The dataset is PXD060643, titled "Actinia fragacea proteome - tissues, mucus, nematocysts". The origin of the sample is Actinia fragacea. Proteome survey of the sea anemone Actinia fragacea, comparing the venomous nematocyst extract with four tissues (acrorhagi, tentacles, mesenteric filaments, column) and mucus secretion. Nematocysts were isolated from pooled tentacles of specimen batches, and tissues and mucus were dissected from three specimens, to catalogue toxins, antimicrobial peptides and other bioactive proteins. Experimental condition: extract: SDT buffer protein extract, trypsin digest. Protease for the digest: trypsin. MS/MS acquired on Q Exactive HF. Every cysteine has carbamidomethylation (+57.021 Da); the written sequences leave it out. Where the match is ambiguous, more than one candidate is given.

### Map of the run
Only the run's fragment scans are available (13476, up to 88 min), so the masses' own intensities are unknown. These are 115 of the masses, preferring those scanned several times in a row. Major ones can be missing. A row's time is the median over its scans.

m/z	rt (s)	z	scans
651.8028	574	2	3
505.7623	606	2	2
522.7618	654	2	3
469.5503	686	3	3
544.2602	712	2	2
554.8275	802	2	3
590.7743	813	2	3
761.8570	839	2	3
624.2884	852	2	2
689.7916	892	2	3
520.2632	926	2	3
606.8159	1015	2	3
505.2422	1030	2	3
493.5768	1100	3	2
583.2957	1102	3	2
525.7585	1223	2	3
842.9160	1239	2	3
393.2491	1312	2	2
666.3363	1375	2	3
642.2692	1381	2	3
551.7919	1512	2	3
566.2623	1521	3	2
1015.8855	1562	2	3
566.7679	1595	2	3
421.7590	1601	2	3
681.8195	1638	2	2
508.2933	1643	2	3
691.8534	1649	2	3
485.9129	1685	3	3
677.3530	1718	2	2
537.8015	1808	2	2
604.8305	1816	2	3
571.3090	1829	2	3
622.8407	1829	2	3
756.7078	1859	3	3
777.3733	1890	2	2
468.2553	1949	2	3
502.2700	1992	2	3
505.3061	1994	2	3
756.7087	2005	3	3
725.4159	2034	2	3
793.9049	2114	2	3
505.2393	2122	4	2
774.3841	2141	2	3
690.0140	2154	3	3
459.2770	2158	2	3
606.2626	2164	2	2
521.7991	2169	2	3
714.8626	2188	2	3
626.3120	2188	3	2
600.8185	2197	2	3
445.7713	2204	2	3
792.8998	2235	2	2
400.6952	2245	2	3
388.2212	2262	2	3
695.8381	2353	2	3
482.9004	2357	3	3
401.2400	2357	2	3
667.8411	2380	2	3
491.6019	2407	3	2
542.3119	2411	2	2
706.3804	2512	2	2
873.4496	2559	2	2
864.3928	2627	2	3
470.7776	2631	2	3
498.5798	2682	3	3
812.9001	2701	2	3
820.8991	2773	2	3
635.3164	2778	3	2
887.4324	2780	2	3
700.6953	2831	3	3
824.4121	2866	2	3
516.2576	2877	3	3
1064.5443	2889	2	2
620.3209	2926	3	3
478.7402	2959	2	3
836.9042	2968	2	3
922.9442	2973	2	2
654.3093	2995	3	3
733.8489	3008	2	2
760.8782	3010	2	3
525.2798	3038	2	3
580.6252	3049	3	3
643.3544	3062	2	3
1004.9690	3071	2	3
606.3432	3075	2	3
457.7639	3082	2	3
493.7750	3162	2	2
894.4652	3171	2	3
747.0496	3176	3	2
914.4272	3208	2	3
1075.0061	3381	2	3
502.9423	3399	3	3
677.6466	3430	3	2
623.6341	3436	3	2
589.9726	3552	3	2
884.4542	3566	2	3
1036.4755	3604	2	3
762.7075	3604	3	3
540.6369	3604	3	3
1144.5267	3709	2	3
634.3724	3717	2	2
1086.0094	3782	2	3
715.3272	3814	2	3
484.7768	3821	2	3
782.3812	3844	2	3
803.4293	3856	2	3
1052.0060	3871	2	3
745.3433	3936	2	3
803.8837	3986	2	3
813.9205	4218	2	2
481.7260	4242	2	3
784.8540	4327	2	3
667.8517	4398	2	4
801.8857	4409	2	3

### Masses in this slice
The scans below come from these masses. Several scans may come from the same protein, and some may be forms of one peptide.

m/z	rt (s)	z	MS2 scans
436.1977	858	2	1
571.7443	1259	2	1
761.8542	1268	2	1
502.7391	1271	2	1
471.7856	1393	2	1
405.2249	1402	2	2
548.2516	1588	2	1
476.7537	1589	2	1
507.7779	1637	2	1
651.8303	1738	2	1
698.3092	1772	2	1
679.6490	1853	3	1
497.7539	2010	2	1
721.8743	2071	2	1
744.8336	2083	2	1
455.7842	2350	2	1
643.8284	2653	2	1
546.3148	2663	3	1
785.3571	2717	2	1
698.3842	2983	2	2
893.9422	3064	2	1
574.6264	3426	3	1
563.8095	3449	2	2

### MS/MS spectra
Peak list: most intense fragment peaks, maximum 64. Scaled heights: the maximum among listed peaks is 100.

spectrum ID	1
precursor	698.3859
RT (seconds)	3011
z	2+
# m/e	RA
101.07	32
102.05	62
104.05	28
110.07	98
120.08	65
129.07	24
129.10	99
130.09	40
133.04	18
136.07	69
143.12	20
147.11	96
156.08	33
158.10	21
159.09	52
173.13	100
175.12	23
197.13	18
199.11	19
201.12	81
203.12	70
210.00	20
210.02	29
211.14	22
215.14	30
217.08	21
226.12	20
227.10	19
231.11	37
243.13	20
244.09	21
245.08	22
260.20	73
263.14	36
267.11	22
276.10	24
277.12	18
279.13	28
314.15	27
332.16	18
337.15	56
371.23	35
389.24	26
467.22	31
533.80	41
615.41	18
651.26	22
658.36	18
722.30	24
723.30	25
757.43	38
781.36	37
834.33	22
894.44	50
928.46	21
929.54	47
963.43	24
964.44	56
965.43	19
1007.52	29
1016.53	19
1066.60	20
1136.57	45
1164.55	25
Leading candidate: SIEHWQLIELK
Est. probability: 99%
Annotation: 173.13 (a2), 129.10 (y1-H2O), 110.07 (Imm-H), 147.11 (y1), 201.12 (b2), 260.20 (y2), 102.05 (Imm-E), 159.09 (Imm-W), 894.44 (b7), 929.54 (y7), 1136.57 (b9), 533.80 (y8(2+)), 130.09 (y1-NH3), 781.36 (b6), 371.23 (y3-H2O), 101.07 (Imm-Q), 467.22 (b4), 1007.52 (b8), 389.24 (y3), 1066.60 (y8), 615.41 (y5)

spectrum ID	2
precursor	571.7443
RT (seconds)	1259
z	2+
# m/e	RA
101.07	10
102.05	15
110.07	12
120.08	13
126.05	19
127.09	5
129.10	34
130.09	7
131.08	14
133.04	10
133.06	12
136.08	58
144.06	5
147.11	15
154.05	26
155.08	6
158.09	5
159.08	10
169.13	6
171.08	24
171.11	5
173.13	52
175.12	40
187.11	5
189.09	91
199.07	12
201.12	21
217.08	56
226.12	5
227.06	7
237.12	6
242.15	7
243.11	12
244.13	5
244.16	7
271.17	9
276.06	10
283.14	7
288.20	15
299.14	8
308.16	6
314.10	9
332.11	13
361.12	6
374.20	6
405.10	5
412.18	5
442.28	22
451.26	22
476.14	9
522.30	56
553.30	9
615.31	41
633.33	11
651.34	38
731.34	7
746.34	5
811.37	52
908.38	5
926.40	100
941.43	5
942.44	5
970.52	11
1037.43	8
Leading candidate: SEDCEAYIR
Est. probability: 99%
Annotation: 926.40 (y7), 189.09 (a2), 136.08 (Imm-Y), 522.30 (y4), 217.08 (b2), 811.37 (y6), 175.12 (y1), 651.34 (y5), 451.26 (y3), 102.05 (Imm-E), 288.20 (y2), 332.11 (b3), 199.07 (b2-H2O), 633.33 (y5-H2O), 276.06 (int. DC), 133.04 (Imm-C(cam)), 314.10 (b3-H2O), 271.17 (y2-NH3), 476.14 (int. DCEA), 1037.43 (y8-H2O), 361.12 (int. CEA), 158.09 (y1-NH3), 405.10 (int. EDC), 908.38 (y7-H2O)

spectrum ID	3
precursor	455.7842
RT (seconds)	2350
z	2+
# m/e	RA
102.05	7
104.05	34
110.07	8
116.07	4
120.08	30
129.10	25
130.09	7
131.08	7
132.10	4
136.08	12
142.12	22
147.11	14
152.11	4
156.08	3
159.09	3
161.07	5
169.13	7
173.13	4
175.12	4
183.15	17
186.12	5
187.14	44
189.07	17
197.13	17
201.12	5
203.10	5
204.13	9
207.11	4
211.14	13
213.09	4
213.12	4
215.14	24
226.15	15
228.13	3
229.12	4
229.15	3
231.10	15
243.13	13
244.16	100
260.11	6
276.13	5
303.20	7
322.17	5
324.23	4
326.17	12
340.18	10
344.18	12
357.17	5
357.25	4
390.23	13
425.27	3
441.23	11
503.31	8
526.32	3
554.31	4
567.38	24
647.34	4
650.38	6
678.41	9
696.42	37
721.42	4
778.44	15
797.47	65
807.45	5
Leading candidate: ITELPLPK
Est. probability: 99%
Annotation: 244.16 (y2), 797.47 (y7), 187.14 (a2), 696.42 (y6), 129.10 (y1-H2O), 215.14 (b2), 567.38 (y5), 183.15 (int. LP-CO), 197.13 (b2-H2O), 226.15 (y2-H2O), 231.10 (int. TE), 147.11 (y1), 390.23 (y7-H2O(2+)), 211.14 (int. LP), 243.13 (int. EL), 344.18 (b3), 326.17 (b3-H2O), 441.23 (int. TELP), 340.18 (int. ELP), 678.41 (y6-H2O), 102.05 (Imm-E), 130.09 (y1-NH3), 203.10 (int. TE-CO), 322.17 (int. ELP-H2O), 357.25 (y3), 554.31 (b5), 324.23 (int. LPL), 213.09 (int. TE-H2O), 526.32 (a5)

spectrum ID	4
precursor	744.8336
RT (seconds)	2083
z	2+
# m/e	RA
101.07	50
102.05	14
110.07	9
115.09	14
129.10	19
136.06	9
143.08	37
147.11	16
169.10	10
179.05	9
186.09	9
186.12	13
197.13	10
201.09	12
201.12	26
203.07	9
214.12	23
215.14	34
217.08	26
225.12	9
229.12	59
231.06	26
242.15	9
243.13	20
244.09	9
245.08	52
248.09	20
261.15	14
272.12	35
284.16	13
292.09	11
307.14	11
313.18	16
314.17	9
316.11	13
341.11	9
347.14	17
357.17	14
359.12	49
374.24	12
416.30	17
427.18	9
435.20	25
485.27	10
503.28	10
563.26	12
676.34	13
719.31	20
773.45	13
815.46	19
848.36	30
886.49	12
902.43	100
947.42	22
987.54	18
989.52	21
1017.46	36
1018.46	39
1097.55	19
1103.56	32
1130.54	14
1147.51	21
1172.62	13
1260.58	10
Leading candidate: DDQLDPELQGACK
Est. probability: 99%
Annotation: 902.43 (y8), 101.07 (Imm-Q), 359.12 (b3), 1018.46 (y9 M+1), 1017.46 (y9), 231.06 (b2), 435.20 (y4), 129.10 (y1-H2O), 147.11 (y1), 102.05 (Imm-E), 357.17 (int. DQL), 1130.54 (y10), 676.34 (y6), 563.26 (y5), 307.14 (y2), 203.07 (a2), 341.11 (b3-H2O)

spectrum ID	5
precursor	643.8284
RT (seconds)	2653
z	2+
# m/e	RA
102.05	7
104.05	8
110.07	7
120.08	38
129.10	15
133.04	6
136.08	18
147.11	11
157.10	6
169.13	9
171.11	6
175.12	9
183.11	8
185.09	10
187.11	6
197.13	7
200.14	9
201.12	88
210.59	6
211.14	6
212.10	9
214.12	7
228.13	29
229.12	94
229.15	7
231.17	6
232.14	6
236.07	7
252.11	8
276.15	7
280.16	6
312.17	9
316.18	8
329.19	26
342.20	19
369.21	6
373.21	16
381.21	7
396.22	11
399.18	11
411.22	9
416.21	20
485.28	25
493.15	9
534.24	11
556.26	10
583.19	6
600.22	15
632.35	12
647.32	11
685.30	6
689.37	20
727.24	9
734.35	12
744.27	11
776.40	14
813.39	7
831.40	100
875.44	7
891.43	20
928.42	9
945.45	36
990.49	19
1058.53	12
Leading candidate: DLLNPSLEEEK
Est. probability: 99%
Annotation: 831.40 (y7), 229.12 (b2), 201.12 (a2), 945.45 (y8), 228.13 (int. LN), 416.21 (y7(2+)), 342.20 (b3), 129.10 (y1-H2O), 1058.53 (y9), 734.35 (y6), 534.24 (y4), 647.32 (y5), 147.11 (y1), 556.26 (int. PSLEE), 185.09 (int. PS), 200.14 (int. LN-CO), 212.10 (int. NP), 928.42 (y8-NH3), 102.05 (Imm-E), 276.15 (y2), 813.39 (y7-H2O), 685.30 (int. PSLEEE), 157.10 (int. PS-CO)

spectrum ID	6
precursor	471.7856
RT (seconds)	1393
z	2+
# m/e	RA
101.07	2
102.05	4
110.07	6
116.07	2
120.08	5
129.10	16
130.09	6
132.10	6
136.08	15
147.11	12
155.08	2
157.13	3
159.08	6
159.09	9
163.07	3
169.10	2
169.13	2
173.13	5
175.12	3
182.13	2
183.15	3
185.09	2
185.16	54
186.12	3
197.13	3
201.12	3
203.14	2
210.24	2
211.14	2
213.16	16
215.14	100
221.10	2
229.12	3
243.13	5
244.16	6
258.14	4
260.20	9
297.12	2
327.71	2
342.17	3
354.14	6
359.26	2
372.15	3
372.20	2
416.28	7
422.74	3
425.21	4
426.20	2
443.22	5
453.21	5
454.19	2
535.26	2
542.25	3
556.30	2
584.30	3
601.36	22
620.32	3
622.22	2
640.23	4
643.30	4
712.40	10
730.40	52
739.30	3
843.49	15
Leading candidate: VLEGQGVIK
Est. probability: 99%
Annotation: 215.14 (int. LE-CO), 185.16 (a2), 730.40 (y7), 601.36 (y6), 129.10 (y1-H2O), 213.16 (b2), 843.49 (y8), 147.11 (y1), 712.40 (y7-H2O), 260.20 (y2), 416.28 (y4), 130.09 (y1-NH3), 243.13 (int. LE), 102.05 (Imm-E), 342.17 (int. GQGV), 372.15 (int. EGQG), 584.30 (b6), 101.07 (Imm-Q), 556.30 (a6), 359.26 (y3)

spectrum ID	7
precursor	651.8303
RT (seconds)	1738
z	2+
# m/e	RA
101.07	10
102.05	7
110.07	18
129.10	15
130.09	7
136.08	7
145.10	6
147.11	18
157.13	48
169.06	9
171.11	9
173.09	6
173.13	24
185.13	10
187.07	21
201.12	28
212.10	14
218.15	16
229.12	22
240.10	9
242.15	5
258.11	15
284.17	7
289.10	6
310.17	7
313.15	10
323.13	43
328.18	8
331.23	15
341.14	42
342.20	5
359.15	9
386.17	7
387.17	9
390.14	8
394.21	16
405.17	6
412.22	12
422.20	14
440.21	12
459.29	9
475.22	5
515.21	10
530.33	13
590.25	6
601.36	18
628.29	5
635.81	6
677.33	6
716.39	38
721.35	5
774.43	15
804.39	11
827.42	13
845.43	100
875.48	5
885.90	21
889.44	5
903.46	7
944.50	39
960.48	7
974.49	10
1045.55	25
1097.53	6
Leading candidate: EGATVEDAAQIAK
Est. probability: 99%
Annotation: 845.43 (y8), 157.13 (int. IA-CO), 341.14 (b4-H2O), 944.50 (y9), 716.39 (y7), 201.12 (y2-NH3), 1045.55 (y10), 229.12 (int. VE), 187.07 (b2), 147.11 (y1), 601.36 (y6), 218.15 (y2), 258.11 (b3), 129.10 (y1-H2O), 331.23 (y3), 827.42 (y8-H2O), 530.33 (y5), 440.21 (b5-H2O), 185.13 (int. IA), 101.07 (Imm-Q), 459.29 (y4), 359.15 (b4), 169.06 (b2-H2O), 240.10 (b3-H2O), 102.05 (a1), 130.09 (y1-NH3), 386.17 (int. DAAQ), 145.10 (int. AT-CO), 173.09 (int. AT), 242.15 (int. QI)

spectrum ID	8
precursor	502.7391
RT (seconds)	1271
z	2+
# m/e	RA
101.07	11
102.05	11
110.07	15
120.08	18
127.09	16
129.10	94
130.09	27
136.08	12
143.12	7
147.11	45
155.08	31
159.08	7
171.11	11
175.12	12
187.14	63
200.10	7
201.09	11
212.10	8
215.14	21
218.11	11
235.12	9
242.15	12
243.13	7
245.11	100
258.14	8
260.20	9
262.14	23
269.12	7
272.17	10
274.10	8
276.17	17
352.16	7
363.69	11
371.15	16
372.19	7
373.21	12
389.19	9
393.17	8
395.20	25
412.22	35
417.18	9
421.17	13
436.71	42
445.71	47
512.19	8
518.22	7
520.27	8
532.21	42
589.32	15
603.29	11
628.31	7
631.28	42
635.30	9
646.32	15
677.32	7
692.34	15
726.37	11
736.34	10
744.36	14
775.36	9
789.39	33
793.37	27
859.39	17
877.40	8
Leading candidate: GGPGTDFKPE
Est. probability: 99%
Annotation: 245.11 (y2), 445.71 (y8(2+)), 436.71 (y8-H2O(2+)), 793.37 (y7), 120.08 (Imm-F), 371.15 (int. PGTD), 646.32 (int. PGTDFK), 421.17 (int. GTDF), 373.21 (y3), 102.05 (Imm-E), 736.34 (y6), 635.30 (y5), 775.36 (y7-H2O), 212.10 (b3), 520.27 (y4), 274.10 (int. GTD), 352.16 (b5-H2O), 518.22 (int. PGTDF), 269.12 (b4)

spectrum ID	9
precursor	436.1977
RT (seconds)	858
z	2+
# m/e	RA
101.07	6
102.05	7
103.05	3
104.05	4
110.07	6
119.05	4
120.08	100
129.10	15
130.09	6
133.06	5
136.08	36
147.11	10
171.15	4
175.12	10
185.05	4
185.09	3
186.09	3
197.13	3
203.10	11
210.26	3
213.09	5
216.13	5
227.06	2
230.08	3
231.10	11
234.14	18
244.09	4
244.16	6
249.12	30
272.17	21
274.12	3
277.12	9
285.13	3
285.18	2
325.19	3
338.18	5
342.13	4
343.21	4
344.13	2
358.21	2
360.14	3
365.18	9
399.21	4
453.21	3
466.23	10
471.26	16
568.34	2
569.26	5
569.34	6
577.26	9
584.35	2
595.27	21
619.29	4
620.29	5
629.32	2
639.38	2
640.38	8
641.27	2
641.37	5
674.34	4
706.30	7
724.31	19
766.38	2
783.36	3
Leading candidate: FEETMSK
Est. probability: 99%
Annotation: 120.08 (Imm-F), 249.12 (a2), 595.27 (y5), 724.31 (y6), 234.14 (y2), 129.10 (y1-H2O), 231.10 (int. ET), 203.10 (int. ET-CO), 147.11 (y1), 466.23 (y4), 365.18 (y3), 577.26 (y5-H2O), 277.12 (b2), 706.30 (y6-H2O), 102.05 (Imm-E), 130.09 (y1-NH3), 216.13 (y2-H2O), 213.09 (int. ET-H2O), 342.13 (int. EET-H2O), 104.05 (Imm-M), 360.14 (int. EET)

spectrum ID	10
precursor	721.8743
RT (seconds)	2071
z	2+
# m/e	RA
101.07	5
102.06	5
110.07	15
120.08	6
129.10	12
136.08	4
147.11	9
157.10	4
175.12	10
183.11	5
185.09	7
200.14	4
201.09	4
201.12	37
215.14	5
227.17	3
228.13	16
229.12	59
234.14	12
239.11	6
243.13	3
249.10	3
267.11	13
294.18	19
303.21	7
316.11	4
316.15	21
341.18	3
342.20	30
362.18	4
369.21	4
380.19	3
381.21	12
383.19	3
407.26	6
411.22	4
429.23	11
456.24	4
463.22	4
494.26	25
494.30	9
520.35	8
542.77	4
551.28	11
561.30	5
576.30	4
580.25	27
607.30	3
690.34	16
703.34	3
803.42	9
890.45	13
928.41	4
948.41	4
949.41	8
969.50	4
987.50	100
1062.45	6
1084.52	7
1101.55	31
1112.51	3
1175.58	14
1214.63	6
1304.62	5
Against scan 5, the neutral mass is about 156.09 Da heavier. The peaks in common include scan 5's b2 and b3. Shifted by that mass: that scan's y1 to 303.21 (y2 here), y4 to 690.34 (y5 here), y5 to 803.42 (y6 here), y6 to 890.45 (y7 here), y7 to 987.50 (y8 here).
Leading candidate: DLLNPSLEEEKR
Est. probability: 99%
Annotation: 987.50 (y8), 229.12 (b2), 201.12 (a2), 1101.55 (y9), 342.20 (b3), 494.26 (y8(2+)), 228.13 (int. LN), 690.34 (y5), 890.45 (y7), 551.28 (y9(2+)), 175.12 (y1), 803.42 (y6), 303.21 (y2), 1084.52 (y9-NH3), 185.09 (int. PS), 1214.63 (y10), 561.30 (y4), 215.14 (int. LE-CO), 102.06 (Imm-E), 969.50 (y8-H2O), 200.14 (int. LN-CO), 157.10 (int. PS-CO), 456.24 (b4), 542.77 (y9-NH3(2+)), 243.13 (int. LE), 227.17 (int. LL)

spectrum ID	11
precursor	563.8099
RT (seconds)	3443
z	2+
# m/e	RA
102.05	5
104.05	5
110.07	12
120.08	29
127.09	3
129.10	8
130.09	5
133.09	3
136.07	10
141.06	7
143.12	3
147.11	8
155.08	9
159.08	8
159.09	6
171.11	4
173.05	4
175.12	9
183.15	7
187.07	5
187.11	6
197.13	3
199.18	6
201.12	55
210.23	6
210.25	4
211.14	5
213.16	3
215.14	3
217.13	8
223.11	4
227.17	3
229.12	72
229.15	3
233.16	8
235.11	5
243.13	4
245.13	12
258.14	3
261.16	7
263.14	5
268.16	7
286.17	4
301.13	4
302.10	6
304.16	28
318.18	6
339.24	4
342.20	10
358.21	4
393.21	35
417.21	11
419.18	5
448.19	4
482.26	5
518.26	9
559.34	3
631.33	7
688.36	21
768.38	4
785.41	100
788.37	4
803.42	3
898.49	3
Leading candidate: DLLPGLVDER
Est. probability: 99%
Annotation: 785.41 (y7), 229.12 (b2), 201.12 (a2), 393.21 (y7(2+)), 304.16 (y2), 688.36 (y6), 342.20 (b3), 155.08 (int. PG), 175.12 (y1), 518.26 (y4), 183.15 (int. LP-CO), 268.16 (int. LPG), 631.33 (y5), 199.18 (int. LL-CO), 211.14 (int. LP), 419.18 (y3), 102.05 (Imm-E), 482.26 (int. PGLVD), 171.11 (int. GL), 768.38 (y7-NH3), 898.49 (y8), 127.09 (int. PG-CO), 227.17 (int. LL), 143.12 (int. GL-CO), 213.16 (int. LV)

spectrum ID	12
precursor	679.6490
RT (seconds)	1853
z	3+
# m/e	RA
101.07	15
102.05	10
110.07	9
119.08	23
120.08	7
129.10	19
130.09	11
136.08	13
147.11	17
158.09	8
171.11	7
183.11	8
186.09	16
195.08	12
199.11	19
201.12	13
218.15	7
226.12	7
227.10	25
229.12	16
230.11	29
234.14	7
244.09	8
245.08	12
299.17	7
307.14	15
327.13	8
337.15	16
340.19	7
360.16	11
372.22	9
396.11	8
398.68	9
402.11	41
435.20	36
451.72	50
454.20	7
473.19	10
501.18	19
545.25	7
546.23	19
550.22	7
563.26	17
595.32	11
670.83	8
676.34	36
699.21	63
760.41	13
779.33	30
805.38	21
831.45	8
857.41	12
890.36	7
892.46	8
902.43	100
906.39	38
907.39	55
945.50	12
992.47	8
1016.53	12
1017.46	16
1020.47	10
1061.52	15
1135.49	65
Against scan 4, the neutral mass is about 548.27 Da heavier. Recurring here: that scan's y1, y2, y4, y5, y6, y8 and y9. Moved by the same mass: that scan's b2 to 779.33 (b6 here), b3 to 907.39 (b7 here).
Leading candidate: TQYRDDQLDPELQGACK
Est. probability: 99%
Annotation: 902.43 (y8), 1135.49 (b9), 907.39 (b7), 451.72 (y8(2+)), 435.20 (y4), 676.34 (y6), 779.33 (b6), 230.11 (b2), 227.10 (int. PE), 805.38 (y7), 129.10 (y1-H2O), 199.11 (int. PE-CO), 546.23 (y5-NH3), 147.11 (y1), 563.26 (y5), 229.12 (int. LD), 1017.46 (y9), 186.09 (int. QG), 307.14 (y2), 101.07 (Imm-Q), 136.08 (Imm-Y), 201.12 (int. LD-CO), 130.09 (y1-NH3), 1020.47 (b8), 102.05 (Imm-E), 992.47 (a8), 158.09 (int. QG-CO), 244.09 (int. DQ), 890.36 (b7-NH3), 454.20 (b7(2+)), 299.17 (int. LQG), 340.19 (int. PEL), 550.22 (int. YRDD)

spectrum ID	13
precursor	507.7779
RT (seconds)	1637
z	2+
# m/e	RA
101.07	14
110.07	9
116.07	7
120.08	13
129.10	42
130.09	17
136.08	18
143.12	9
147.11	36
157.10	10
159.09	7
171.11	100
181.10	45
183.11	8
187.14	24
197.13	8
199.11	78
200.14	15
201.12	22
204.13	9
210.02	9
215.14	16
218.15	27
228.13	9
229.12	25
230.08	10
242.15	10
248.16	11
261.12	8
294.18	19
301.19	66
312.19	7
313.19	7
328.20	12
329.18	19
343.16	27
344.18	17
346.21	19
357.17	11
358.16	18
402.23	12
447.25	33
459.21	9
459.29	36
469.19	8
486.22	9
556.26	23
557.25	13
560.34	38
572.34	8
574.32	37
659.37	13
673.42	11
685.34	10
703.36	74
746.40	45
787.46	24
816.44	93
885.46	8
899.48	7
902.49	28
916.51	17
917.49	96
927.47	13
Leading candidate: PTIEDLQAK
Est. probability: 99%
Annotation: 171.11 (a2), 917.49 (y8), 816.44 (y7), 199.11 (b2), 703.36 (y6), 181.10 (b2-H2O), 129.10 (y1-H2O), 574.32 (y5), 459.29 (y4), 147.11 (y1), 218.15 (y2), 229.12 (int. DL), 187.14 (int. TI-CO), 556.26 (b5), 201.12 (y2-NH3), 329.18 (y3-NH3), 346.21 (y3), 294.18 (b3-H2O), 358.16 (int. IED), 130.09 (y1-NH3), 344.18 (int. TIE), 215.14 (int. TI), 200.14 (y2-H2O), 101.07 (Imm-Q), 328.20 (y3-H2O), 357.17 (int. DLQ), 242.15 (int. LQ), 685.34 (y6-H2O), 486.22 (int. EDLQ), 459.21 (int. TIED), 197.13 (int. TI-H2O), 312.19 (b3), 313.19 (int. LQA), 899.48 (y8-H2O)

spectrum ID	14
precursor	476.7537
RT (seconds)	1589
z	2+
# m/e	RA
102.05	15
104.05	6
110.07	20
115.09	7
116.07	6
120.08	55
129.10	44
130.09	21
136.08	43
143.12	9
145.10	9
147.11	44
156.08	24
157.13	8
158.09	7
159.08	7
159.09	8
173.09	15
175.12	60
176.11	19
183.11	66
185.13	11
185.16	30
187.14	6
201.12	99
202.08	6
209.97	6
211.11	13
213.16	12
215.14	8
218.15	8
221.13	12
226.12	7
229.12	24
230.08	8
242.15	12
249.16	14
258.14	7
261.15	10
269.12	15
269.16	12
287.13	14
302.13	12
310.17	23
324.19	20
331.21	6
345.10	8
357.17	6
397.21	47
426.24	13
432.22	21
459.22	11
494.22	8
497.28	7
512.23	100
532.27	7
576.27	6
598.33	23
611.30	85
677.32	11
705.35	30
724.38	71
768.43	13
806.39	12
Leading candidate: EVLVDSYK
Est. probability: 99%
Annotation: 512.23 (y4), 201.12 (a2), 611.30 (y5), 724.38 (y6), 397.21 (y3), 129.10 (y1-H2O), 147.11 (y1), 136.08 (Imm-Y), 185.16 (int. VL-CO), 229.12 (b2), 310.17 (y2), 130.09 (y1-NH3), 324.19 (b3-H2O), 102.05 (a1), 211.11 (b2-H2O), 302.13 (int. VDS), 213.16 (int. VL), 806.39 (b7), 494.22 (y4-H2O)

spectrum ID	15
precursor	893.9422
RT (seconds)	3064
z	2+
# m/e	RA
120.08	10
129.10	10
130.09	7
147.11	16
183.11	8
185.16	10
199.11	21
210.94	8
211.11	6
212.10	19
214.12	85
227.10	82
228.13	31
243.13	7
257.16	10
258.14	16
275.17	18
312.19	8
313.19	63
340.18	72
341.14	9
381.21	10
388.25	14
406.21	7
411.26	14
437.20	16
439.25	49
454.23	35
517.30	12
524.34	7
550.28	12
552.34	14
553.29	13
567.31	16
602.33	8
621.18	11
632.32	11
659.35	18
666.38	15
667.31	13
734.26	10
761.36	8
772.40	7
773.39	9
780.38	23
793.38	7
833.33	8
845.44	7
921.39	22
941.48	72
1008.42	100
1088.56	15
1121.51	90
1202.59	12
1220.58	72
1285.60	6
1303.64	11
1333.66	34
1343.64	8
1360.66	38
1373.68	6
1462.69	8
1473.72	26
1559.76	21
Leading candidate: INPEIVISCEDEIQK
Est. probability: 90%
Annotation: 1008.42 (y8), 1121.51 (y9), 227.10 (int. PE), 1220.58 (y10), 340.18 (int. PEI), 439.25 (int. PEIV), 454.23 (b4), 1333.66 (y11), 228.13 (b2), 780.38 (y13(2+)), 921.39 (y7), 199.11 (int. PE-CO), 1559.76 (y13), 212.10 (int. NP), 275.17 (y2), 567.31 (b5), 258.14 (y2-NH3), 437.20 (b4-NH3), 147.11 (y1), 666.38 (b6), 552.34 (int. PEIVI), 388.25 (y3), 517.30 (y4), 550.28 (b5-NH3), 632.32 (y5), 257.16 (y2-H2O), 129.10 (y1-H2O), 341.14 (int. NPE), 761.36 (y6), 243.13 (int. EI), 130.09 (y1-NH3), 211.11 (b2-NH3)

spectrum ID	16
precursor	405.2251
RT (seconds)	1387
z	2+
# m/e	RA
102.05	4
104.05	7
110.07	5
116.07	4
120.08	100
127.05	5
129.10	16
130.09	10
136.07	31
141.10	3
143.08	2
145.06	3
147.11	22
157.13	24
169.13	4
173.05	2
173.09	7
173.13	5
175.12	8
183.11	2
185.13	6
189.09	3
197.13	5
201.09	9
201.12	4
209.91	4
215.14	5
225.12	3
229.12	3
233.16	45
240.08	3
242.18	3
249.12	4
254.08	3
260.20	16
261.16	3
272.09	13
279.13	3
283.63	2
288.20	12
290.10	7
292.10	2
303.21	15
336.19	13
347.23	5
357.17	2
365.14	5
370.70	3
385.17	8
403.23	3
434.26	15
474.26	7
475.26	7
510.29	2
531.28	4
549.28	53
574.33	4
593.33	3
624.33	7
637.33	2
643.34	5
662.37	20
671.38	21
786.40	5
Leading candidate: not identified

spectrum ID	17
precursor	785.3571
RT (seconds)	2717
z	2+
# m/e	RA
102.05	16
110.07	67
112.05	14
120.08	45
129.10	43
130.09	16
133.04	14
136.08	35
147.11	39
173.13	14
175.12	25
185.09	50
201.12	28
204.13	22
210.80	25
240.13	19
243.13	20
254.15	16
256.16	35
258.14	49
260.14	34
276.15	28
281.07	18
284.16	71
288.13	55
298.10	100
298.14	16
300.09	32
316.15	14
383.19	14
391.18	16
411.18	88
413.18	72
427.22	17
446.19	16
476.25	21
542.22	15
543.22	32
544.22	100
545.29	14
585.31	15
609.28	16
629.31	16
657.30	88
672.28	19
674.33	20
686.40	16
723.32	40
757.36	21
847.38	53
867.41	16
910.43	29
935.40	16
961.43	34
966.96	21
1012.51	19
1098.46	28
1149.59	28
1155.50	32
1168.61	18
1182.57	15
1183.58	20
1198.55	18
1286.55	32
Leading candidate: [Acetyl]-AAVMGHNPDLMDEK
Est. probability: 99%
Annotation: 284.16 (b3), 110.07 (Imm-H), 847.38 (y7), 185.09 (b2), 258.14 (y2-H2O), 129.10 (y1-H2O), 723.32 (b7), 147.11 (y1), 256.16 (a3), 961.43 (y8), 1155.50 (y10), 1286.55 (y11), 276.15 (y2), 391.18 (y3), 102.05 (Imm-E), 935.40 (b9), 130.09 (y1-NH3), 609.28 (b6)

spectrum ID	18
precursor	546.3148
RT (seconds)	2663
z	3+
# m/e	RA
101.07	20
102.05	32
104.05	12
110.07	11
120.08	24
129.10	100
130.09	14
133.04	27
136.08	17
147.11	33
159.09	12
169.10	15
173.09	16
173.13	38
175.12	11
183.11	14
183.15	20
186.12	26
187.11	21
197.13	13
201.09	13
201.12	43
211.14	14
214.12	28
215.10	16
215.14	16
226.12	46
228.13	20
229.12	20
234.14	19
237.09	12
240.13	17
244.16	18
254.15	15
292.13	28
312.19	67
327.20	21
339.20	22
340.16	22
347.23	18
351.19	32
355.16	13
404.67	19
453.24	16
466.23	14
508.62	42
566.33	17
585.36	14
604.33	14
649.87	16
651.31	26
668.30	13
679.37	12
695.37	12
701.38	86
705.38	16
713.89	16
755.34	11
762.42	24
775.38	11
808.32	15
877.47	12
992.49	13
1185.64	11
Leading candidate: LPQINLEKPAADLSK
Est. probability: 99%
Annotation: 129.10 (y1-H2O), 701.38 (y7), 508.62 (y14(3+)), 147.11 (y1), 102.05 (Imm-E), 351.19 (y7(2+)), 762.42 (y14(2+)), 339.20 (b3), 183.15 (a2), 101.07 (Imm-Q), 234.14 (y2), 347.23 (y3), 240.13 (int. PAA), 566.33 (b5), 649.87 (y12(2+)), 705.38 (y13-NH3(2+)), 713.89 (y13(2+)), 453.24 (int. PQIN), 604.33 (y6), 211.14 (b2), 130.09 (y1-NH3), 355.16 (int. PAAD), 695.37 (int. PQINLE), 1185.64 (y11)

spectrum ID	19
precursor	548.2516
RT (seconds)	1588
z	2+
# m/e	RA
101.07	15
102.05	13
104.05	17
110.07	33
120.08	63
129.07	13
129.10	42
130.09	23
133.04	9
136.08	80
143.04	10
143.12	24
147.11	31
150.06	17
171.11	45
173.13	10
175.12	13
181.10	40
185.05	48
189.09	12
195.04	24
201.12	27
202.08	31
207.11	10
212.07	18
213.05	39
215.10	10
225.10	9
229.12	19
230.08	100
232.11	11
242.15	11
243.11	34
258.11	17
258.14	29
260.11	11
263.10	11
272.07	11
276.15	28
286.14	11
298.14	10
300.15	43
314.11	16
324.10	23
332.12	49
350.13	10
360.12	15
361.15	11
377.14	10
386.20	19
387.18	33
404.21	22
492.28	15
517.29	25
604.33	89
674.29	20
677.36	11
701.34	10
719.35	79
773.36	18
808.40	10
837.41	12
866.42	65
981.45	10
Leading candidate: DNFDSLQEK
Est. probability: 99%
Annotation: 230.08 (b2), 604.33 (y5), 719.35 (y6), 866.42 (y7), 120.08 (Imm-F), 332.12 (int. FDS-H2O), 129.10 (y1-H2O), 213.05 (b2-NH3), 387.18 (y3-NH3), 202.08 (a2), 147.11 (y1), 258.14 (y2-H2O), 276.15 (y2), 201.12 (int. SL), 517.29 (y4), 130.09 (y1-NH3), 404.21 (y3), 386.20 (y3-H2O), 212.07 (b2-H2O), 258.11 (int. QE), 101.07 (Imm-Q), 360.12 (b3-NH3), 102.05 (Imm-E), 263.10 (int. FD), 242.15 (int. LQ), 377.14 (b3), 173.13 (int. SL-CO), 350.13 (int. FDS), 701.34 (y6-H2O)

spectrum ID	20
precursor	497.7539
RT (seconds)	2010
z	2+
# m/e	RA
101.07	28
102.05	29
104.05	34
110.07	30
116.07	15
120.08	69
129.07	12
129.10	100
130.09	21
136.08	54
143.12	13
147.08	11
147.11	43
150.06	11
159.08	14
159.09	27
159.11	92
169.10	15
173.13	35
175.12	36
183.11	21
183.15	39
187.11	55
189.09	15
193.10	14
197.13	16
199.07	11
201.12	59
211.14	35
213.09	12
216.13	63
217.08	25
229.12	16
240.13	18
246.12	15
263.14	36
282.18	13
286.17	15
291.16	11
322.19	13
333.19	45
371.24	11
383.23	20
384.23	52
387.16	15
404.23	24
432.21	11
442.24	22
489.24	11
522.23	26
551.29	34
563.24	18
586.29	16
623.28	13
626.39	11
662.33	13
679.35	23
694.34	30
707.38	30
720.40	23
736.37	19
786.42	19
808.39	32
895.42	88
Leading candidate: VSEQFAWK
Est. probability: 99%
Annotation: 129.10 (y1-H2O), 159.11 (a2), 895.42 (y7), 120.08 (Imm-F), 187.11 (b2), 333.19 (y2), 147.11 (y1), 551.29 (y4), 808.39 (y6), 102.05 (Imm-E), 101.07 (Imm-Q), 159.09 (Imm-W), 404.23 (y3), 679.35 (y5), 130.09 (y1-NH3), 169.10 (b2-H2O), 662.33 (y5-NH3), 489.24 (precursor-NH3(2+))

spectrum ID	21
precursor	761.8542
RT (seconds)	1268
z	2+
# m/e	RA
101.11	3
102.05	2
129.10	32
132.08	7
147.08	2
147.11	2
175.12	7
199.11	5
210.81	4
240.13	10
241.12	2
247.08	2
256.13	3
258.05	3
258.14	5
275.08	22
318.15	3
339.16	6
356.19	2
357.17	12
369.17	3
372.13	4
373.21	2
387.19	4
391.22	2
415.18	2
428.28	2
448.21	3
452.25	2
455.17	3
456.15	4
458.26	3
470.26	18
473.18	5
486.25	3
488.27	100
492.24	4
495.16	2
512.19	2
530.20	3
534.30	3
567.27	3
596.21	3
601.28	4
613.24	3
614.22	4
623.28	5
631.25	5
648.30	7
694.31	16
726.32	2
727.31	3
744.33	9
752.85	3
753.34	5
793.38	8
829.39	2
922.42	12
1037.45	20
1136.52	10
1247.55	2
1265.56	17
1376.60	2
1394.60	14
Leading candidate: KEEVDEVAMSTER
Est. probability: 99%
Annotation: 1037.45 (y9), 1265.56 (y11), 694.31 (y6), 1394.60 (y12), 922.42 (y8), 1136.52 (y10), 240.13 (b2-H2O), 793.38 (y7), 175.12 (y1), 623.28 (y5), 258.14 (b2), 753.34 (precursor-NH3(2+)), 601.28 (b5), 387.19 (b3), 492.24 (y4), 369.17 (b3-H2O), 458.26 (a4), 752.85 (precursor-H2O(2+)), 101.11 (a1), 486.25 (b4), 1247.55 (y11-H2O), 829.39 (b7), 241.12 (b2-NH3), 1376.60 (y12-H2O), 102.05 (Imm-E), 415.18 (int. DEVA)

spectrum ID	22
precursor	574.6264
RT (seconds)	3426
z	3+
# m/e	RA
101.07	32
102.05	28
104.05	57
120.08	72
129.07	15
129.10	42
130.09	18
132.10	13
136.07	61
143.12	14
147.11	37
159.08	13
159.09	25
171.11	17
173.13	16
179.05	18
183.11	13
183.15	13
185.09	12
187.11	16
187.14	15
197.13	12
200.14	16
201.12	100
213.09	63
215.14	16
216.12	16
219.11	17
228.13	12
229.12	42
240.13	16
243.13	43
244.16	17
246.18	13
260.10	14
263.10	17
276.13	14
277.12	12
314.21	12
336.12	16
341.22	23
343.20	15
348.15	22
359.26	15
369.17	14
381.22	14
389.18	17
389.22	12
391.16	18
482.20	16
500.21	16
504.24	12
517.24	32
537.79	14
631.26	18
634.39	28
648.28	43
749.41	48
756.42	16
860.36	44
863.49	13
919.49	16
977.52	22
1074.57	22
Leading candidate: KEMQMPDIDFQLVK
Est. probability: 99%
Annotation: 120.08 (Imm-F), 104.05 (Imm-M), 749.41 (y6), 860.36 (b7), 648.28 (b5), 129.10 (y1-H2O), 147.11 (y1), 101.07 (Imm-Q), 517.24 (b4), 634.39 (y5), 102.05 (Imm-E), 341.22 (int. QLV), 977.52 (y8), 1074.57 (y9), 631.26 (b5-NH3), 130.09 (y1-NH3), 391.16 (int. DFQ), 389.18 (b3), 244.16 (y4(2+)), 240.13 (b2-H2O), 500.21 (b4-NH3), 359.26 (y3), 537.79 (y9(2+)), 246.18 (y2), 504.24 (int. IDFQ), 389.22 (int. FQL)

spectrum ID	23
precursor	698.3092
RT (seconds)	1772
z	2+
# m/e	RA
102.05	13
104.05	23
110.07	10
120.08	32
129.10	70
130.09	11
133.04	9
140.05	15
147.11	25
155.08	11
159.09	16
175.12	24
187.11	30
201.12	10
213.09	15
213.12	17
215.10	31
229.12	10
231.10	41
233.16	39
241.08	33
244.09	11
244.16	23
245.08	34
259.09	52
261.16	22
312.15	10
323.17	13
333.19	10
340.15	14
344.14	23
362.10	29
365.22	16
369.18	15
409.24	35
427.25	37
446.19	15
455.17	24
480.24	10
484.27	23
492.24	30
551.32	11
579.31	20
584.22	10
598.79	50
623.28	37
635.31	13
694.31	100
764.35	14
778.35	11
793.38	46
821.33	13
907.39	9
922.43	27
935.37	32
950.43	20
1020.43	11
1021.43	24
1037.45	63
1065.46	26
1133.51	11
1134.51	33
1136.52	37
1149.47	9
Leading candidate: EEVDEVAMSTER at M+1
Est. probability: 99%
Annotation: 694.31 (y6), 1037.45 (y9), 259.09 (b2), 793.38 (y7), 231.10 (a2), 623.28 (y5), 1136.52 (y10), 241.08 (b2-H2O), 492.24 (y4), 922.43 (y8), 175.12 (y1), 1021.43 (y9-NH3 M+1), 455.17 (b4-H2O), 344.14 (int. EVD), 104.05 (Imm-M), 340.15 (b3-H2O), 102.05 (a1), 1020.43 (y9-NH3), 584.22 (b5-H2O)

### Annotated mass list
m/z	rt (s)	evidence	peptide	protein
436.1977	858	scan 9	FEETMSK	Golgi apparatus protein 1-like isoform X1 (A0A6P8HIS0)
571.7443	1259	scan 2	SEDCEAYIR	Golgi apparatus protein 1-like isoform X1 (A0A6P8HIS0)
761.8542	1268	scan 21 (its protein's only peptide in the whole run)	KEEVDEVAMSTER	Eukaryotic translation initiation factor 4H (A0A6P8J947) (rests on one peptide)
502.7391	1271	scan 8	GGPGTDFKPE	40S ribosomal protein S10-like (A0A6P8J0E9)
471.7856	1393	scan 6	VLEGQGVIK	Nucleoside diphosphate kinase (A0A6P8I8H1)
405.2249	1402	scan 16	unknown	-
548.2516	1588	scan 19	DNFDSLQEK	Golgi apparatus protein 1-like isoform X1 (A0A6P8HIS0)
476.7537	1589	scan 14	EVLVDSYK	non-specific serine/threonine protein kinase (A0A6P8HHR5)
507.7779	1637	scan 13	PTIEDLQAK	non-specific serine/threonine protein kinase (A0A6P8HHR5)
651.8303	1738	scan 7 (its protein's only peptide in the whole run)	EGATVEDAAQIAK	Uncharacterized protein LOC116291000 (A0A6P8HMV8) (rests on one peptide)
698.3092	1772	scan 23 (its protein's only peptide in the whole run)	EEVDEVAMSTER at M+1	Eukaryotic translation initiation factor 4H (A0A6P8J947) (rests on one peptide)
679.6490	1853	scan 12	TQYRDDQLDPELQGACK	Golgi apparatus protein 1-like isoform X1 (A0A6P8HIS0)
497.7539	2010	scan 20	VSEQFAWK	40S ribosomal protein S10-like (A0A6P8J0E9)
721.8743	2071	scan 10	DLLNPSLEEEKR	40S ribosomal protein S27 (A0A6P8ICE8)
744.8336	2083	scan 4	DDQLDPELQGACK	Golgi apparatus protein 1-like isoform X1 (A0A6P8HIS0)
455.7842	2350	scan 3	ITELPLPK	non-specific serine/threonine protein kinase (A0A6P8HHR5)
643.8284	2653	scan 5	DLLNPSLEEEK	40S ribosomal protein S27 (A0A6P8ICE8)
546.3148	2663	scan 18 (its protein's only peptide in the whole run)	LPQINLEKPAADLSK	Protein PTHB1-like (A0A6P8HB92) (rests on one peptide)
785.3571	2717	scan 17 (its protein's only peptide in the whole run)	[Acetyl]-AAVMGHNPDLMDEK	Pre-mRNA-processing-splicing factor 8 (A0A6P8IXB1) (rests on one peptide)
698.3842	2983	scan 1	SIEHWQLIELK	Golgi apparatus protein 1-like isoform X1 (A0A6P8HIS0)
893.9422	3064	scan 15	INPEIVISCEDEIQK	Golgi apparatus protein 1-like isoform X1 (A0A6P8HIS0)
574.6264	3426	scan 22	KEMQMPDIDFQLVK	Golgi apparatus protein 1-like isoform X1 (A0A6P8HIS0)
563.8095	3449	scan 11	DLLPGLVDER	Serine/threonine-protein kinase 31-like (A0A6P8I296)

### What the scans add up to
- Scans 1, 2, 4, 9, 12, 15, 19 and 22: 8 peptides of Golgi apparatus protein 1-like isoform X1 (LOC116292546, A0A6P8HIS0, Actinia tenebrosa). These scans cover residues 320-326, 415-429, 712-722, 824-832, 843-856, 901-917 and 947-955 of its 1141 residues.
- Scans 3, 13 and 14: 3 peptides of non-specific serine/threonine protein kinase (LOC116292725, A0A6P8HHR5, Actinia tenebrosa). These scans cover residues 61-68, 287-295 and 301-308 of its 315 residues.
- Scans 5 and 10: 2 peptides of 40S ribosomal protein S27 (LOC116298930, A0A6P8ICE8, Actinia tenebrosa). These scans cover residues 6-17 of its 84 residues.
- Scans 8 and 20: 2 peptides of 40S ribosomal protein S10-like (LOC116306921, A0A6P8J0E9, Actinia tenebrosa). These scans cover residues 56-63 and 137-146 of its 166 residues.
- Scans 21 and 23: 2 peptides of Eukaryotic translation initiation factor 4H (LOC116308082, A0A6P8J947, Actinia tenebrosa). These scans cover residues 230-242 of its 278 residues.